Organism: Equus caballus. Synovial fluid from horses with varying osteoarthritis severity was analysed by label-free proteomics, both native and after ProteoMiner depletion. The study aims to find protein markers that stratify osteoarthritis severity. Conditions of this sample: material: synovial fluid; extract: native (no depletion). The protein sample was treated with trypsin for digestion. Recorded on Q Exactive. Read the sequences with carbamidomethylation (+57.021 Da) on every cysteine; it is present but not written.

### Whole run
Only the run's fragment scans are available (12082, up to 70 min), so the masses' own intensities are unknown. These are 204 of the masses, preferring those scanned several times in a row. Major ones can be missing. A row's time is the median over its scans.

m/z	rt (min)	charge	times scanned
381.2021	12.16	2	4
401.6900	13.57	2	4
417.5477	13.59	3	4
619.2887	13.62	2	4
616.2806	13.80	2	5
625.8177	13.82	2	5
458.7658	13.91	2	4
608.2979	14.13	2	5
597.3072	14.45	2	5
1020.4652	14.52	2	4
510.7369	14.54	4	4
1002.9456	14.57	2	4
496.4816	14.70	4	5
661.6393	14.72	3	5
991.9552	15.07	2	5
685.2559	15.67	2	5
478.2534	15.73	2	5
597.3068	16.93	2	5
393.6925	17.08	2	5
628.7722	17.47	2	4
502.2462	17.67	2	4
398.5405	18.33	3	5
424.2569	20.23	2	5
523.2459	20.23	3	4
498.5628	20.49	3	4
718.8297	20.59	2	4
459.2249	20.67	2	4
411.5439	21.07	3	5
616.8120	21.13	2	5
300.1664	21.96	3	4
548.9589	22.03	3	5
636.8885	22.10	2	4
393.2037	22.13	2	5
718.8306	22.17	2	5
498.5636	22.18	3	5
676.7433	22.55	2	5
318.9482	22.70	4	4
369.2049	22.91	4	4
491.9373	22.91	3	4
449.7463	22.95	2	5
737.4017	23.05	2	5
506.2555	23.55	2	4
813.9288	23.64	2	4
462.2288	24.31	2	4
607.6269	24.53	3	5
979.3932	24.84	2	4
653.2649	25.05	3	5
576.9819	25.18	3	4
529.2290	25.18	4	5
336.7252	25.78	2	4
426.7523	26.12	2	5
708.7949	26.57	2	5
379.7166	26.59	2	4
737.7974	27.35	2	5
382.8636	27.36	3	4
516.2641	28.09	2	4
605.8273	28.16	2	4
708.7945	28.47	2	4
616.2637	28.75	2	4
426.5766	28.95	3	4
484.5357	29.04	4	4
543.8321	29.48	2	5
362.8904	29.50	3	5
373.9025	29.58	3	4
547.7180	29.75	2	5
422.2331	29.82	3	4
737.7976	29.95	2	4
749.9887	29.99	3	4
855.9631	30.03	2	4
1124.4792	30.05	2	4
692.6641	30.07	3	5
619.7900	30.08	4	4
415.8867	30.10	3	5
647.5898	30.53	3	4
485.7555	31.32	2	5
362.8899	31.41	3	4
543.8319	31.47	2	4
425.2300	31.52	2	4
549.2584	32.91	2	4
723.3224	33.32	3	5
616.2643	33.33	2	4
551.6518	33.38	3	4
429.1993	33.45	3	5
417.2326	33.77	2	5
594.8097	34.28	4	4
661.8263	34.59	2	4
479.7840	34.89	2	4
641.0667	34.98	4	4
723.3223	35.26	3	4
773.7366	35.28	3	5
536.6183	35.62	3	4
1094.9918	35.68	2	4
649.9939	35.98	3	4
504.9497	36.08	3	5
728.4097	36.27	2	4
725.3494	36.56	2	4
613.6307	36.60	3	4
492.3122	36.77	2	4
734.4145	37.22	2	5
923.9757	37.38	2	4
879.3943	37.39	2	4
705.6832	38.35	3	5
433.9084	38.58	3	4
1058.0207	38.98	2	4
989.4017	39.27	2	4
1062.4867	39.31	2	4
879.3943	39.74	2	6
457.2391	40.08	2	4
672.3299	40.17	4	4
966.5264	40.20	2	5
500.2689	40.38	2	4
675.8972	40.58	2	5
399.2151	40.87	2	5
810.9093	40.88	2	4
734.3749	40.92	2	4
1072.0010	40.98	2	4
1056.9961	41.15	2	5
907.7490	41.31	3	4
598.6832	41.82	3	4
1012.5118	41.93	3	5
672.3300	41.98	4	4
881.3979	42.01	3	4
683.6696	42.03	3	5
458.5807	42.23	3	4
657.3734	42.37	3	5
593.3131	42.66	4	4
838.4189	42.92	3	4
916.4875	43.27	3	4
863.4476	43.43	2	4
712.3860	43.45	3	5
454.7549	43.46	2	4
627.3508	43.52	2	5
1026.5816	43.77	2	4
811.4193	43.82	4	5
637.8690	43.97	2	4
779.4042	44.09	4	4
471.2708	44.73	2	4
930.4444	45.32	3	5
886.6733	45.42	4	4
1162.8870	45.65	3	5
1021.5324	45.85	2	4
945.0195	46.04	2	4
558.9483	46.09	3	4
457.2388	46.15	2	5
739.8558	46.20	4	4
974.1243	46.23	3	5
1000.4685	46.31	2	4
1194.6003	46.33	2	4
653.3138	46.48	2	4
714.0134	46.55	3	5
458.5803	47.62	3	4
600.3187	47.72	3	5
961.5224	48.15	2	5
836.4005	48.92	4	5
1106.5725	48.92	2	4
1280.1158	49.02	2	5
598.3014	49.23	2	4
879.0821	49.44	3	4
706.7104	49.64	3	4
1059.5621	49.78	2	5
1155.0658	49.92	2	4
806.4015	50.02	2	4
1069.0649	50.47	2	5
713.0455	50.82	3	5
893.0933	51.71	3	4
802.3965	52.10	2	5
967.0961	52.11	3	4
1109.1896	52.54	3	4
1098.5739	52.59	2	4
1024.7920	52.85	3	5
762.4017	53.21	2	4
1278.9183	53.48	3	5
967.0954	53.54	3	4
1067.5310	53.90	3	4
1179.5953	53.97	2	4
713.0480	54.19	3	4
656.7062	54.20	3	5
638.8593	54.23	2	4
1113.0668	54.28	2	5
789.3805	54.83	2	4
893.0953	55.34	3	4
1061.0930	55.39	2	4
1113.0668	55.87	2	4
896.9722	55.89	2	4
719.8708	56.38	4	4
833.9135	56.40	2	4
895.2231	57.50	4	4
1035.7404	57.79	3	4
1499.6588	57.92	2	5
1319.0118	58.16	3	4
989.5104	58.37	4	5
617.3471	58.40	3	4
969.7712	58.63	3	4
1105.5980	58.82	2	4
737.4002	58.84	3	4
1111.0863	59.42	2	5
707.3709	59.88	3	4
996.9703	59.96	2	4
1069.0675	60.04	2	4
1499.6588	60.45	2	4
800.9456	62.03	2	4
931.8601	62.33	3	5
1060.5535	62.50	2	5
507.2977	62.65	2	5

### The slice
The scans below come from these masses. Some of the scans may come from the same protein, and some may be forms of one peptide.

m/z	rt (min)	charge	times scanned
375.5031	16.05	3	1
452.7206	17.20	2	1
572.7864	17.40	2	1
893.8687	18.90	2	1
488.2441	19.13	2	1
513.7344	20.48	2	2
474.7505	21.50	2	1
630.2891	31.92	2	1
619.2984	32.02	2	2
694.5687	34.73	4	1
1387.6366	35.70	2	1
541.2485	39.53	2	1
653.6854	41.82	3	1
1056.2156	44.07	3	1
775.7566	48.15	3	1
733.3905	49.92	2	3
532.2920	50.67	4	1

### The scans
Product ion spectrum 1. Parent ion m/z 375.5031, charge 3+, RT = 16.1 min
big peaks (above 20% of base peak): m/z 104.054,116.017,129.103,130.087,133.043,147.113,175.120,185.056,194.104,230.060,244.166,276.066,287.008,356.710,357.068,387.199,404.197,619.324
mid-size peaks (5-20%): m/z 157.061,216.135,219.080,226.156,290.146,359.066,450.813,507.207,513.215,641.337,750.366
Ranked matches:
1. VCDMSKCPK - 0.99
From: Immunoglobulin heavy constant mu (IGHM, A0A3Q2I9S7)
Interpreted peaks: 104.054: imm. M; 129.103: y1-H2O; 130.087: y1-NH3; 133.043: imm. C(cam); 147.113: y1; 226.156: y2-H2O; 244.166: y2; 404.197: y3; 507.207: internal MSKC; 513.215: y8++; 619.324: y5; 750.366: y6

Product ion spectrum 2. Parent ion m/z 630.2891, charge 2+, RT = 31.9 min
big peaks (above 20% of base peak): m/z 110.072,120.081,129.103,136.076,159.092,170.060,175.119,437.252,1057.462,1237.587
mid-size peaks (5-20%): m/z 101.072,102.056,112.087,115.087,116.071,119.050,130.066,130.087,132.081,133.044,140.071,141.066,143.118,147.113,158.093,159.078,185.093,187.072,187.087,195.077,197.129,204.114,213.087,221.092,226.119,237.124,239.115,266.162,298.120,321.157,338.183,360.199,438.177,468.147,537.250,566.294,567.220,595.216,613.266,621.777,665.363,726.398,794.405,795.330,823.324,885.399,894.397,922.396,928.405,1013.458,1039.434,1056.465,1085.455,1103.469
Ranked matches:
1. WQEEVEVYR with a sodium ion in place of a proton (+21.982 Da) (unlocalised) - 0.90
From: Apolipoprotein A-I (APOA1, A0A9L0RR06)
Interpreted peaks: 101.072: imm. Q; 102.056: imm. E; 112.087: imm. R-NH3; 136.076: imm. Y; 158.093: y1-NH3; 159.092: imm. W; 175.119: y1; 298.120: b2-NH3; 321.157: y2-NH3; 338.183: y2; 437.252: y3; 438.177: a3; 537.250: y8++; 566.294: y4; 567.220: a4; 595.216: b4; 621.777: precursor-NH3++; 665.363: y5; 794.405: y6; 795.330: a6; 823.324: b6; 894.397: a7; 922.396: b7; 928.405: y7-NH3; 1056.465: y8-NH3; 1057.462: a8; 1085.455: b8

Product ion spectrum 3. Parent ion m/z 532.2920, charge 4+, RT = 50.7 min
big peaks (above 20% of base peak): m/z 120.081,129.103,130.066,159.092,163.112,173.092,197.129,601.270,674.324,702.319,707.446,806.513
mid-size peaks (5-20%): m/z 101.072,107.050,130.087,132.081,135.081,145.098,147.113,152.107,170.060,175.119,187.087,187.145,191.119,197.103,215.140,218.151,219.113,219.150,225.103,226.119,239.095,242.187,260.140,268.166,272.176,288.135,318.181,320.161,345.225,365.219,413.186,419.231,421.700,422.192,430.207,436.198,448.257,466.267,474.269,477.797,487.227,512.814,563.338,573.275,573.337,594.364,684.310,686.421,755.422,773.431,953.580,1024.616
Ranked matches:
1. GRSEGNTWLTAFVLKTFAK - 0.99
From: Alpha-2-macroglobulin (A2M, F6RI47)
Interpreted peaks: 120.081: imm. F; 129.103: y1-H2O; 130.087: y1-NH3; 145.098: internal TA-CO; 147.113: y1; 159.092: imm. W; 173.092: internal TA; 187.145: internal LT-CO; 191.119: internal AF-CO; 197.103: b2-NH3; 197.129: internal LT-H2O; 215.140: internal LT; 218.151: y2; 219.113: internal AF; 242.187: internal LK; 260.140: internal TW-CO; 288.135: internal TW; 318.181: internal AFV; 320.161: internal TAF; 345.225: y6-H2O++; 365.219: y3; 419.231: internal TAFV; 430.207: b4; 448.257: y4-H2O; 466.267: y4; 487.227: b5; 512.814: y9++; 563.338: y10++; 573.275: a6; 594.364: y5; 601.270: b6; 674.324: a7; 684.310: b7-H2O; 702.319: b7; 707.446: y6; 806.513: y7; 953.580: y8; 1024.616: y9

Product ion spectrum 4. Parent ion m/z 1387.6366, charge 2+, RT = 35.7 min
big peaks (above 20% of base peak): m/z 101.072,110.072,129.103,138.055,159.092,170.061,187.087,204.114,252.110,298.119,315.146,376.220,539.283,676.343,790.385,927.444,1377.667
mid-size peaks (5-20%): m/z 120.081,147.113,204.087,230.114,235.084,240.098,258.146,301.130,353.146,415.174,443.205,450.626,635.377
Ranked matches:
1. WQQGTTFTCGVMHEALHNHYTQK - 0.90
From: a variant or close relative of Immunoglobulin heavy constant mu (IGHM, A0A3Q2I9S7)
Interpreted peaks: 101.072: imm. Q; 110.072: imm. H; 120.081: imm. F; 129.103: y1-H2O; 147.113: y1; 159.092: imm. W; 230.114: internal TQ; 252.110: internal HN; 258.146: y2-NH3; 298.119: b2-NH3; 301.130: internal HY; 315.146: b2; 376.220: y3; 415.174: internal NHY; 443.205: b3; 539.283: y4; 676.343: y5; 790.385: y6; 927.444: y7; 1377.667: y11

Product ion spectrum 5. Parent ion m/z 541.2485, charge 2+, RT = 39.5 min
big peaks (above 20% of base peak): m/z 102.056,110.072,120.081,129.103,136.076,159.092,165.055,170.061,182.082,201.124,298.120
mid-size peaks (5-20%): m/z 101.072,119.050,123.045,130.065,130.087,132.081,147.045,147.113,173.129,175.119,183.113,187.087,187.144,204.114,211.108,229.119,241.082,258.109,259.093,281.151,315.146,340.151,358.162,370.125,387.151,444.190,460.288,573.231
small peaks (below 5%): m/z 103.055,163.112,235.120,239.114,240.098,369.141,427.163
Ranked matches:
1. WQEEVEVY - 0.99
From: Apolipoprotein A-I (APOA1, A0A9L0RR06)
Interpreted peaks: 101.072: imm. Q; 102.056: imm. E; 136.076: imm. Y; 159.092: imm. W; 182.082: y1; 281.151: y2; 298.120: b2-NH3; 315.146: b2; 340.151: internal EEV-H2O; 358.162: internal EEV; 369.141: internal QEE-H2O; 387.151: internal QEE; 427.163: b3-NH3; 444.190: b3; 573.231: b4

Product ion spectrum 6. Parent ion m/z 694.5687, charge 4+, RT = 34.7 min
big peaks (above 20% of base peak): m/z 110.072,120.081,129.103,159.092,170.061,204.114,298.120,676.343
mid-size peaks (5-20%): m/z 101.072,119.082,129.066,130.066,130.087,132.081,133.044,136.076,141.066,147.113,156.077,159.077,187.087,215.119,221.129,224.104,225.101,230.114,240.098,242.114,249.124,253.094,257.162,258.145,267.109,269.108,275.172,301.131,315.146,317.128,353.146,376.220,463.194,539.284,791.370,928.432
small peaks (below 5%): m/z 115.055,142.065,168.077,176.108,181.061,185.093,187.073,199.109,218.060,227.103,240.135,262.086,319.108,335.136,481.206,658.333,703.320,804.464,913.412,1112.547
Against scan 4, the neutral mass is about 0.99 Da heavier. Recurring here: scan 4's b2, y1, y3, y4 and y5. Moved by the same mass: that scan's y6 to 791.370, y7 to 928.432.
Ranked matches:
1. WQQGTTFTCGVMHEALHN(deam)HYTQK - 0.90
From: a variant or close relative of Immunoglobulin heavy constant mu (IGHM, A0A3Q2I9S7)
Interpreted peaks: 101.072: imm. Q; 110.072: imm. H; 120.081: imm. F; 129.103: y1-H2O; 130.087: y1-NH3; 133.044: imm. C(cam); 136.076: imm. Y; 141.066: internal GT-H2O; 147.113: y1; 159.077: internal GT; 159.092: imm. W; 218.060: internal CG; 221.129: internal TF-CO; 230.114: internal TQ; 249.124: internal TF; 253.094: internal HN(deam); 257.162: y2-H2O; 258.145: y2-NH3; 262.086: internal TC; 267.109: internal HE; 269.108: internal MH; 275.172: y2; 298.120: b2-NH3; 301.131: internal HY; 315.146: b2; 317.128: internal CGV; 319.108: internal TCG; 376.220: y3; 539.284: y4; 658.333: y5-H2O; 676.343: y5; 791.370: y6; 913.412: y15++; 928.432: y7; 1112.547: y9

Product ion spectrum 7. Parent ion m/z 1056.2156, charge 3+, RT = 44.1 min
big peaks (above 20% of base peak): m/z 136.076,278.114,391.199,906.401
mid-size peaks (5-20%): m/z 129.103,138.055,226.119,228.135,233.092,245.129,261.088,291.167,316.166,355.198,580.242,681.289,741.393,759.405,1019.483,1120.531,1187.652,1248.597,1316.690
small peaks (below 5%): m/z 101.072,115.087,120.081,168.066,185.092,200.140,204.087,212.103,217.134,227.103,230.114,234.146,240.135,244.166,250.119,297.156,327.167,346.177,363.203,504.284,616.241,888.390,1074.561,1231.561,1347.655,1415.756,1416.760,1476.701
Ranked matches:
1. YNILPEKEKFPFALEVQTLPQTCEGSK - 0.99
From: Alpha-2-macroglobulin (A2M, F6RI47)
Interpreted peaks: 101.072: imm. Q; 120.081: imm. F; 129.103: y1-H2O; 136.076: imm. Y; 200.140: internal NI-CO; 212.103: internal QT-H2O; 217.134: internal FP-CO; 226.119: internal PQ; 227.103: internal PE; 228.135: internal NI; 230.114: internal QT; 234.146: y2; 245.129: internal FP; 250.119: a2; 261.088: b2-NH3; 278.114: b2; 291.167: y3; 316.166: internal PFA; 327.167: internal PQT; 355.198: internal PEK; 363.203: a3; 391.199: b3; 504.284: b4; 580.242: y5; 616.241: internal PQTCE; 681.289: y6; 759.405: internal PEKEKF; 888.390: y8-H2O; 906.401: y8; 1019.483: y9; 1120.531: y10; 1231.561: y11-NH3; 1248.597: y11; 1347.655: y12; 1476.701: y13

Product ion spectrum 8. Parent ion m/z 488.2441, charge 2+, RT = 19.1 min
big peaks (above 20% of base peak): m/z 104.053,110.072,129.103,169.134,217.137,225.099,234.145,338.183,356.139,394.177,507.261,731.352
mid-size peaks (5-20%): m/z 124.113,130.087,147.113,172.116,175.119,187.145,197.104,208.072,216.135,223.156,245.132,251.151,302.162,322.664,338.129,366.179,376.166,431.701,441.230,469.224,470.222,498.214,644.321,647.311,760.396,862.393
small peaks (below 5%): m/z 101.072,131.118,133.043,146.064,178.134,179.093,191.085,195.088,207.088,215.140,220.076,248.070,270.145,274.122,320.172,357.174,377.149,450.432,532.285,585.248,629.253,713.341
Ranked matches:
1. IMSHICSK - 0.99
From: Afamin (AFM, F7B3I5)
Interpreted peaks: 104.053: imm. M; 110.072: imm. H; 129.103: y1-H2O; 130.087: y1-NH3; 133.043: imm. C(cam); 147.113: y1; 197.104: internal SH-CO; 207.088: internal SH-H2O; 216.135: y2-H2O; 217.137: a2; 220.076: internal CS-CO; 223.156: internal HI-CO; 225.099: internal SH; 234.145: y2; 245.132: b2; 248.070: internal CS; 251.151: internal HI; 274.122: internal IC; 320.172: internal SHI-H2O; 322.664: y5++; 338.129: internal MSH-H2O; 338.183: internal SHI; 356.139: internal MSH; 357.174: y6-H2O++; 366.179: y6++; 376.166: y3-H2O; 377.149: y3-NH3; 394.177: y3; 431.701: y7++; 441.230: a4; 469.224: b4; 498.214: internal SHIC; 507.261: y4; 644.321: y5; 713.341: y6-H2O; 731.352: y6; 862.393: y7

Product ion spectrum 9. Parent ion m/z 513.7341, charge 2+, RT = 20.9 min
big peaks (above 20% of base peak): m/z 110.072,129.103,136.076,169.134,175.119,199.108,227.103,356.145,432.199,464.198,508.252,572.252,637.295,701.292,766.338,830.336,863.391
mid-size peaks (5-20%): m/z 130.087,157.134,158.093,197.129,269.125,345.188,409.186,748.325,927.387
Ranked matches:
1. VPEEYSM(ox)R - 0.99
From: Alpha-2-macroglobulin (A2M, F6RI47)
Interpreted peaks: 136.076: imm. Y; 158.093: y1-NH3; 169.134: a2; 175.119: y1; 197.129: b2; 345.188: y3-CH4SO; 356.145: internal PEE; 409.186: y3; 432.199: y7-CH4SO++; 464.198: y7++; 508.252: y4-CH4SO; 572.252: y4; 637.295: y5-CH4SO; 701.292: y5; 766.338: y6-CH4SO; 830.336: y6; 863.391: y7-CH4SO; 927.387: y7

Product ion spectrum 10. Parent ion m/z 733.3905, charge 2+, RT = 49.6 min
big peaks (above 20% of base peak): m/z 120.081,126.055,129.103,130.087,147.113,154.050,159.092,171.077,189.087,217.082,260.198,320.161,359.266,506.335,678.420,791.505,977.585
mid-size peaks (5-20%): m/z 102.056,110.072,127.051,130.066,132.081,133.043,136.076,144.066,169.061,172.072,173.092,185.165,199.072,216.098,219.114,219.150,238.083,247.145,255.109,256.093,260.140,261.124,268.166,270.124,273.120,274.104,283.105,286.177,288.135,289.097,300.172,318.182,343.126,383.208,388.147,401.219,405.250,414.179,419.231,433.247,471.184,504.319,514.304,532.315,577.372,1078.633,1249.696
Ranked matches:
1. SEGNTWLTAFVLK - 0.99
From: Alpha-2-macroglobulin (A2M, F6RI47)
Interpreted peaks: 102.056: imm. E; 120.081: imm. F; 129.103: y1-H2O; 130.087: y1-NH3; 147.113: y1; 159.092: imm. W; 172.072: internal GN; 173.092: internal TA; 189.087: a2; 199.072: b2-H2O; 216.098: internal NT; 217.082: b2; 219.114: internal AF; 219.150: internal FV-CO; 247.145: internal FV; 255.109: internal GNT-H2O; 256.093: b3-H2O; 260.140: internal TW-CO; 260.198: y2; 268.166: internal LTA-H2O; 270.124: internal TW-H2O; 273.120: internal GNT; 274.104: b3; 286.177: internal LTA; 288.135: internal TW; 300.172: internal WL; 318.182: internal AFV; 320.161: internal TAF; 359.266: y3; 383.208: internal TWL-H2O; 388.147: b4; 401.219: internal TWL; 419.231: internal TAFV; 433.247: internal LTAF; 471.184: b5-H2O; 506.335: y4; 577.372: y5; 678.420: y6; 791.505: y7; 977.585: y8; 1078.633: y9; 1249.696: y11

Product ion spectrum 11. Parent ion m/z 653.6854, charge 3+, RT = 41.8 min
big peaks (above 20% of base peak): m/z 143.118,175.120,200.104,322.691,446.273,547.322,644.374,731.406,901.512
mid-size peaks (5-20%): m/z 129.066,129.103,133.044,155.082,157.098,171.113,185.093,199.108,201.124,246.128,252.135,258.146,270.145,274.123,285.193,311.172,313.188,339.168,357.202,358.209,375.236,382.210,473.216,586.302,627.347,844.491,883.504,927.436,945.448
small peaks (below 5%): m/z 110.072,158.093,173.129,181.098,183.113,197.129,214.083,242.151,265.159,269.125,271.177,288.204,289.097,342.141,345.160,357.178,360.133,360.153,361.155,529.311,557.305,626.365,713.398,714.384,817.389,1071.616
Ranked matches:
1. AGALCLSSGAGLGLSPTASLR - 0.99
From: Alpha-2-macroglobulin (A2M, F6RI47)
Interpreted peaks: 129.066: b2; 133.044: imm. C(cam); 143.118: internal GL-CO; 157.098: internal SP-CO; 158.093: y1-NH3; 171.113: internal GL; 173.129: internal LS-CO; 175.120: y1; 181.098: internal PT-H2O; 183.113: internal LS-H2O; 185.093: internal SP; 199.108: internal PT; 200.104: b3; 201.124: internal LS; 242.151: internal GAL; 246.128: internal LC-CO; 252.135: internal PTA-H2O; 258.146: internal GLS; 265.159: y5-H2O++; 270.145: internal PTA; 271.177: y2-NH3; 274.123: internal LC; 285.193: a4; 288.204: y2; 313.188: b4; 322.691: y6++; 345.160: internal ALC; 357.178: internal SPTA; 357.202: y7-H2O++; 358.209: y3-NH3; 361.155: internal CLS; 375.236: y3; 446.273: y4; 473.216: b5; 529.311: y5-H2O; 547.322: y5; 586.302: b6; 626.365: y6-H2O; 627.347: y6-NH3; 644.374: y6; 713.398: y7-H2O; 714.384: y7-NH3; 731.406: y7; 817.389: b9; 844.491: y8; 883.504: y9-H2O; 901.512: y9; 927.436: b11-H2O; 945.448: b11; 1071.616: y11

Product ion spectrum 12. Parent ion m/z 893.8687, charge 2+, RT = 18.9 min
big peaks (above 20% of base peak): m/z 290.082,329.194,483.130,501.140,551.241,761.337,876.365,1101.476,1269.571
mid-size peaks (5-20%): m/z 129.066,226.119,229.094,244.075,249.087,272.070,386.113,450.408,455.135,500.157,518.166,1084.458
Ranked matches:
1. ECNNPAPQN(deam)GGASCPGR - 0.90
From: Complement C8 alpha chain (C8A, A0A5F5PQS3)
Interpreted peaks: 129.066: internal GA; 226.119: internal PQ; 229.094: internal NN; 272.070: b2-H2O; 290.082: b2; 329.194: y3; 386.113: b3-H2O; 500.157: b4-H2O; 501.140: b4-NH3; 518.166: b4; 551.241: y11++; 761.337: y8; 876.365: y9; 1084.458: y11-NH3; 1101.476: y11; 1269.571: y13

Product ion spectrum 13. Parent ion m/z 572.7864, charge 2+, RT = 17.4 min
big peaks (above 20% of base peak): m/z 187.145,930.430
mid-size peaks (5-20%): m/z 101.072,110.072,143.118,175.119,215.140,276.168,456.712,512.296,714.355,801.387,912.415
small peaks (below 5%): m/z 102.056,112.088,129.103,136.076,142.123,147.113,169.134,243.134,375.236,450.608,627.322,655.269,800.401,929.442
Ranked matches:
1. TLESSN(deam)HVTR - 0.99
From: Alpha-2-macroglobulin (A2M, F6RI47)
Interpreted peaks: 102.056: imm. E; 110.072: imm. H; 112.088: imm. R-NH3; 175.119: y1; 187.145: a2; 215.140: b2; 243.134: internal LE; 276.168: y2; 375.236: y3; 456.712: y8-H2O++; 512.296: y4; 627.322: y5; 714.355: y6; 801.387: y7; 912.415: y8-H2O; 930.430: y8

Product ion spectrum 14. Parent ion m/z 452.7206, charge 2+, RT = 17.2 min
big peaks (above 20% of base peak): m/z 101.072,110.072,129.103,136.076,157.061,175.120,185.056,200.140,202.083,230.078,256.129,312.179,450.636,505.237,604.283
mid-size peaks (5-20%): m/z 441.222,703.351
Ranked matches:
1. SNVYEHR - 0.99
From: Fetuin B (FETUB, F6RRV1)
Interpreted peaks: 110.072: imm. H; 136.076: imm. Y; 175.120: y1; 185.056: b2-NH3; 202.083: b2; 312.179: y2; 441.222: y3; 604.283: y4; 703.351: y5

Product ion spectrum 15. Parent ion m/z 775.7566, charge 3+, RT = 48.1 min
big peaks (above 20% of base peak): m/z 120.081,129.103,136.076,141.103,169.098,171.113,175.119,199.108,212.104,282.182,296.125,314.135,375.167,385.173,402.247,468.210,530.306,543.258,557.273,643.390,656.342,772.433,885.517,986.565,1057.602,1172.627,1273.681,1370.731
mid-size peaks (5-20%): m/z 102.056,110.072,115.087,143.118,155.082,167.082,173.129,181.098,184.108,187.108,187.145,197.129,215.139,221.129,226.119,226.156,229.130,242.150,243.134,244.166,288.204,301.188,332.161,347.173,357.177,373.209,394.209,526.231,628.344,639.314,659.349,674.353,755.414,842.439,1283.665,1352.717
Ranked matches:
1. VSLPNYPAIPTDATLELQNLR - 0.99
From: Aggrecan core protein (ACAN, F7C3C6)
Interpreted peaks: 102.056: imm. E; 136.076: imm. Y; 169.098: b2-H2O; 171.113: internal PT-CO; 175.119: y1; 181.098: internal PT-H2O; 184.108: internal PN-CO; 187.108: b2; 187.145: internal TL-CO; 197.129: internal TL-H2O; 199.108: internal PT; 212.104: internal PN; 215.139: internal TL; 242.150: internal LQ; 243.134: internal LE; 282.182: b3-H2O; 288.204: y2; 296.125: internal PTD-H2O; 314.135: internal PTD; 332.161: internal YPA; 375.167: internal PNY; 385.173: internal PTDA; 402.247: y3; 530.306: y4; 543.258: internal PNYPA; 643.390: y5; 656.342: b6-H2O; 674.353: b6; 755.414: y6-NH3; 772.433: y6; 842.439: b8; 885.517: y7; 986.565: y8; 1057.602: y9; 1172.627: y10; 1273.681: y11; 1352.717: y12-H2O; 1370.731: y12

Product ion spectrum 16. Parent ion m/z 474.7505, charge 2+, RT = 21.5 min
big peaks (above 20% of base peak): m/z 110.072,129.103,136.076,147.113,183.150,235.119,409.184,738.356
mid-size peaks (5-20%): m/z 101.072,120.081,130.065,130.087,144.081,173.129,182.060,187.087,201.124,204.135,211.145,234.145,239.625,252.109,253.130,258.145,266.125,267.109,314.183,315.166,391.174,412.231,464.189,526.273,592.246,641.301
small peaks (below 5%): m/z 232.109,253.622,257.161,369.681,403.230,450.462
Ranked matches:
1. PIPDNHQK - 0.99
From: Immunoglobulin heavy constant mu (IGHM, A0A3Q2I9S7) (or a close relative)
Interpreted peaks: 101.072: imm. Q; 110.072: imm. H; 129.103: y1-H2O; 130.087: y1-NH3; 147.113: y1; 183.150: a2; 211.145: b2; 252.109: internal NH; 257.161: y2-H2O; 258.145: y2-NH3; 266.125: internal HQ; 369.681: y6++; 412.231: y3; 464.189: internal PDNH; 526.273: y4; 592.246: internal PDNHQ; 641.301: y5; 738.356: y6

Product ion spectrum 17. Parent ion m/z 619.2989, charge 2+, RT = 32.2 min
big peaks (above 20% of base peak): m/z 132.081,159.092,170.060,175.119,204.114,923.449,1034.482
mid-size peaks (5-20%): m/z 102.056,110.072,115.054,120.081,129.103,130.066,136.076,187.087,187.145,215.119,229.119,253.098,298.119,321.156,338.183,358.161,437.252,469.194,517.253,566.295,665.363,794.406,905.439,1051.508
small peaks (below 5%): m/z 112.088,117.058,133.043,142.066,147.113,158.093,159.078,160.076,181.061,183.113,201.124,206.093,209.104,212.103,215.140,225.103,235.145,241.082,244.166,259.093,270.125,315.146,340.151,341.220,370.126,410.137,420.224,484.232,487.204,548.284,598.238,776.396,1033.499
Against scan 2, the neutral mass is about 21.98 Da lighter. Recurring here: scan 2's y1, y2, y3, y4, y5 and y6.
Ranked matches:
1. WQEEVEVYR - 0.99
From: Apolipoprotein A-I (APOA1, A0A9L0RR06)
Interpreted peaks: 102.056: imm. E; 112.088: imm. R-NH3; 136.076: imm. Y; 158.093: y1-NH3; 159.092: imm. W; 175.119: y1; 201.124: internal EV-CO; 229.119: internal EV; 241.082: internal EE-H2O; 259.093: internal EE; 298.119: b2-NH3; 315.146: b2; 321.156: y2-NH3; 338.183: y2; 340.151: internal EEV-H2O; 358.161: internal EEV; 420.224: y3-NH3; 437.252: y3; 487.204: internal EEVE; 517.253: y8-H2O++; 548.284: y4-H2O; 566.295: y4; 665.363: y5; 776.396: y6-H2O; 794.406: y6; 905.439: y7-H2O; 923.449: y7; 1033.499: y8-H2O; 1034.482: y8-NH3; 1051.508: y8

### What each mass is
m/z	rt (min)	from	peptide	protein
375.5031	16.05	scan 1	VCDMSKCPK	IGHM
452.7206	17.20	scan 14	SNVYEHR	FETUB
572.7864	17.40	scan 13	TLESSN(deam)HVTR	A2M
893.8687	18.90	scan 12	ECNNPAPQN(deam)GGASCPGR	C8A
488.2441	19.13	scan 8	IMSHICSK	AFM
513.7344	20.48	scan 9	VPEEYSM(ox)R	A2M
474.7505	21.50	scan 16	PIPDNHQK	IGHM (or a close relative)
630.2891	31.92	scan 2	WQEEVEVYR with a sodium ion in place of a proton (+21.982 Da); the site is not settled	APOA1
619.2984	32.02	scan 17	WQEEVEVYR	APOA1
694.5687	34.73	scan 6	WQQGTTFTCGVMHEALHN(deam)HYTQK	a variant or close relative of IGHM
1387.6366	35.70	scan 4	WQQGTTFTCGVMHEALHNHYTQK	a variant or close relative of IGHM
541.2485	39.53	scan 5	WQEEVEVY	APOA1
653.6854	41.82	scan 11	AGALCLSSGAGLGLSPTASLR	A2M
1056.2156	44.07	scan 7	YNILPEKEKFPFALEVQTLPQTCEGSK	A2M
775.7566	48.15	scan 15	VSLPNYPAIPTDATLELQNLR	ACAN
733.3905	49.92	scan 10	SEGNTWLTAFVLK	A2M
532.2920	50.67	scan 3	GRSEGNTWLTAFVLKTFAK	A2M

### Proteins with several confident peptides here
- Scans 1, 4, 6 and 16: 3 peptides of Immunoglobulin heavy constant mu (IGHM, A0A3Q2I9S7) or of its close relatives.
- Scans 2, 5 and 17: 2 peptides of Apolipoprotein A-I (APOA1, A0A9L0RR06). These scans cover residues 131-139 of its 251 residues.
- Scans 3, 7, 9, 10, 11 and 13: 6 peptides of Alpha-2-macroglobulin (A2M, F6RI47). These scans cover residues 770-790, 1036-1054, 1310-1317, 1332-1358 and 1400-1409 of its 1476 residues.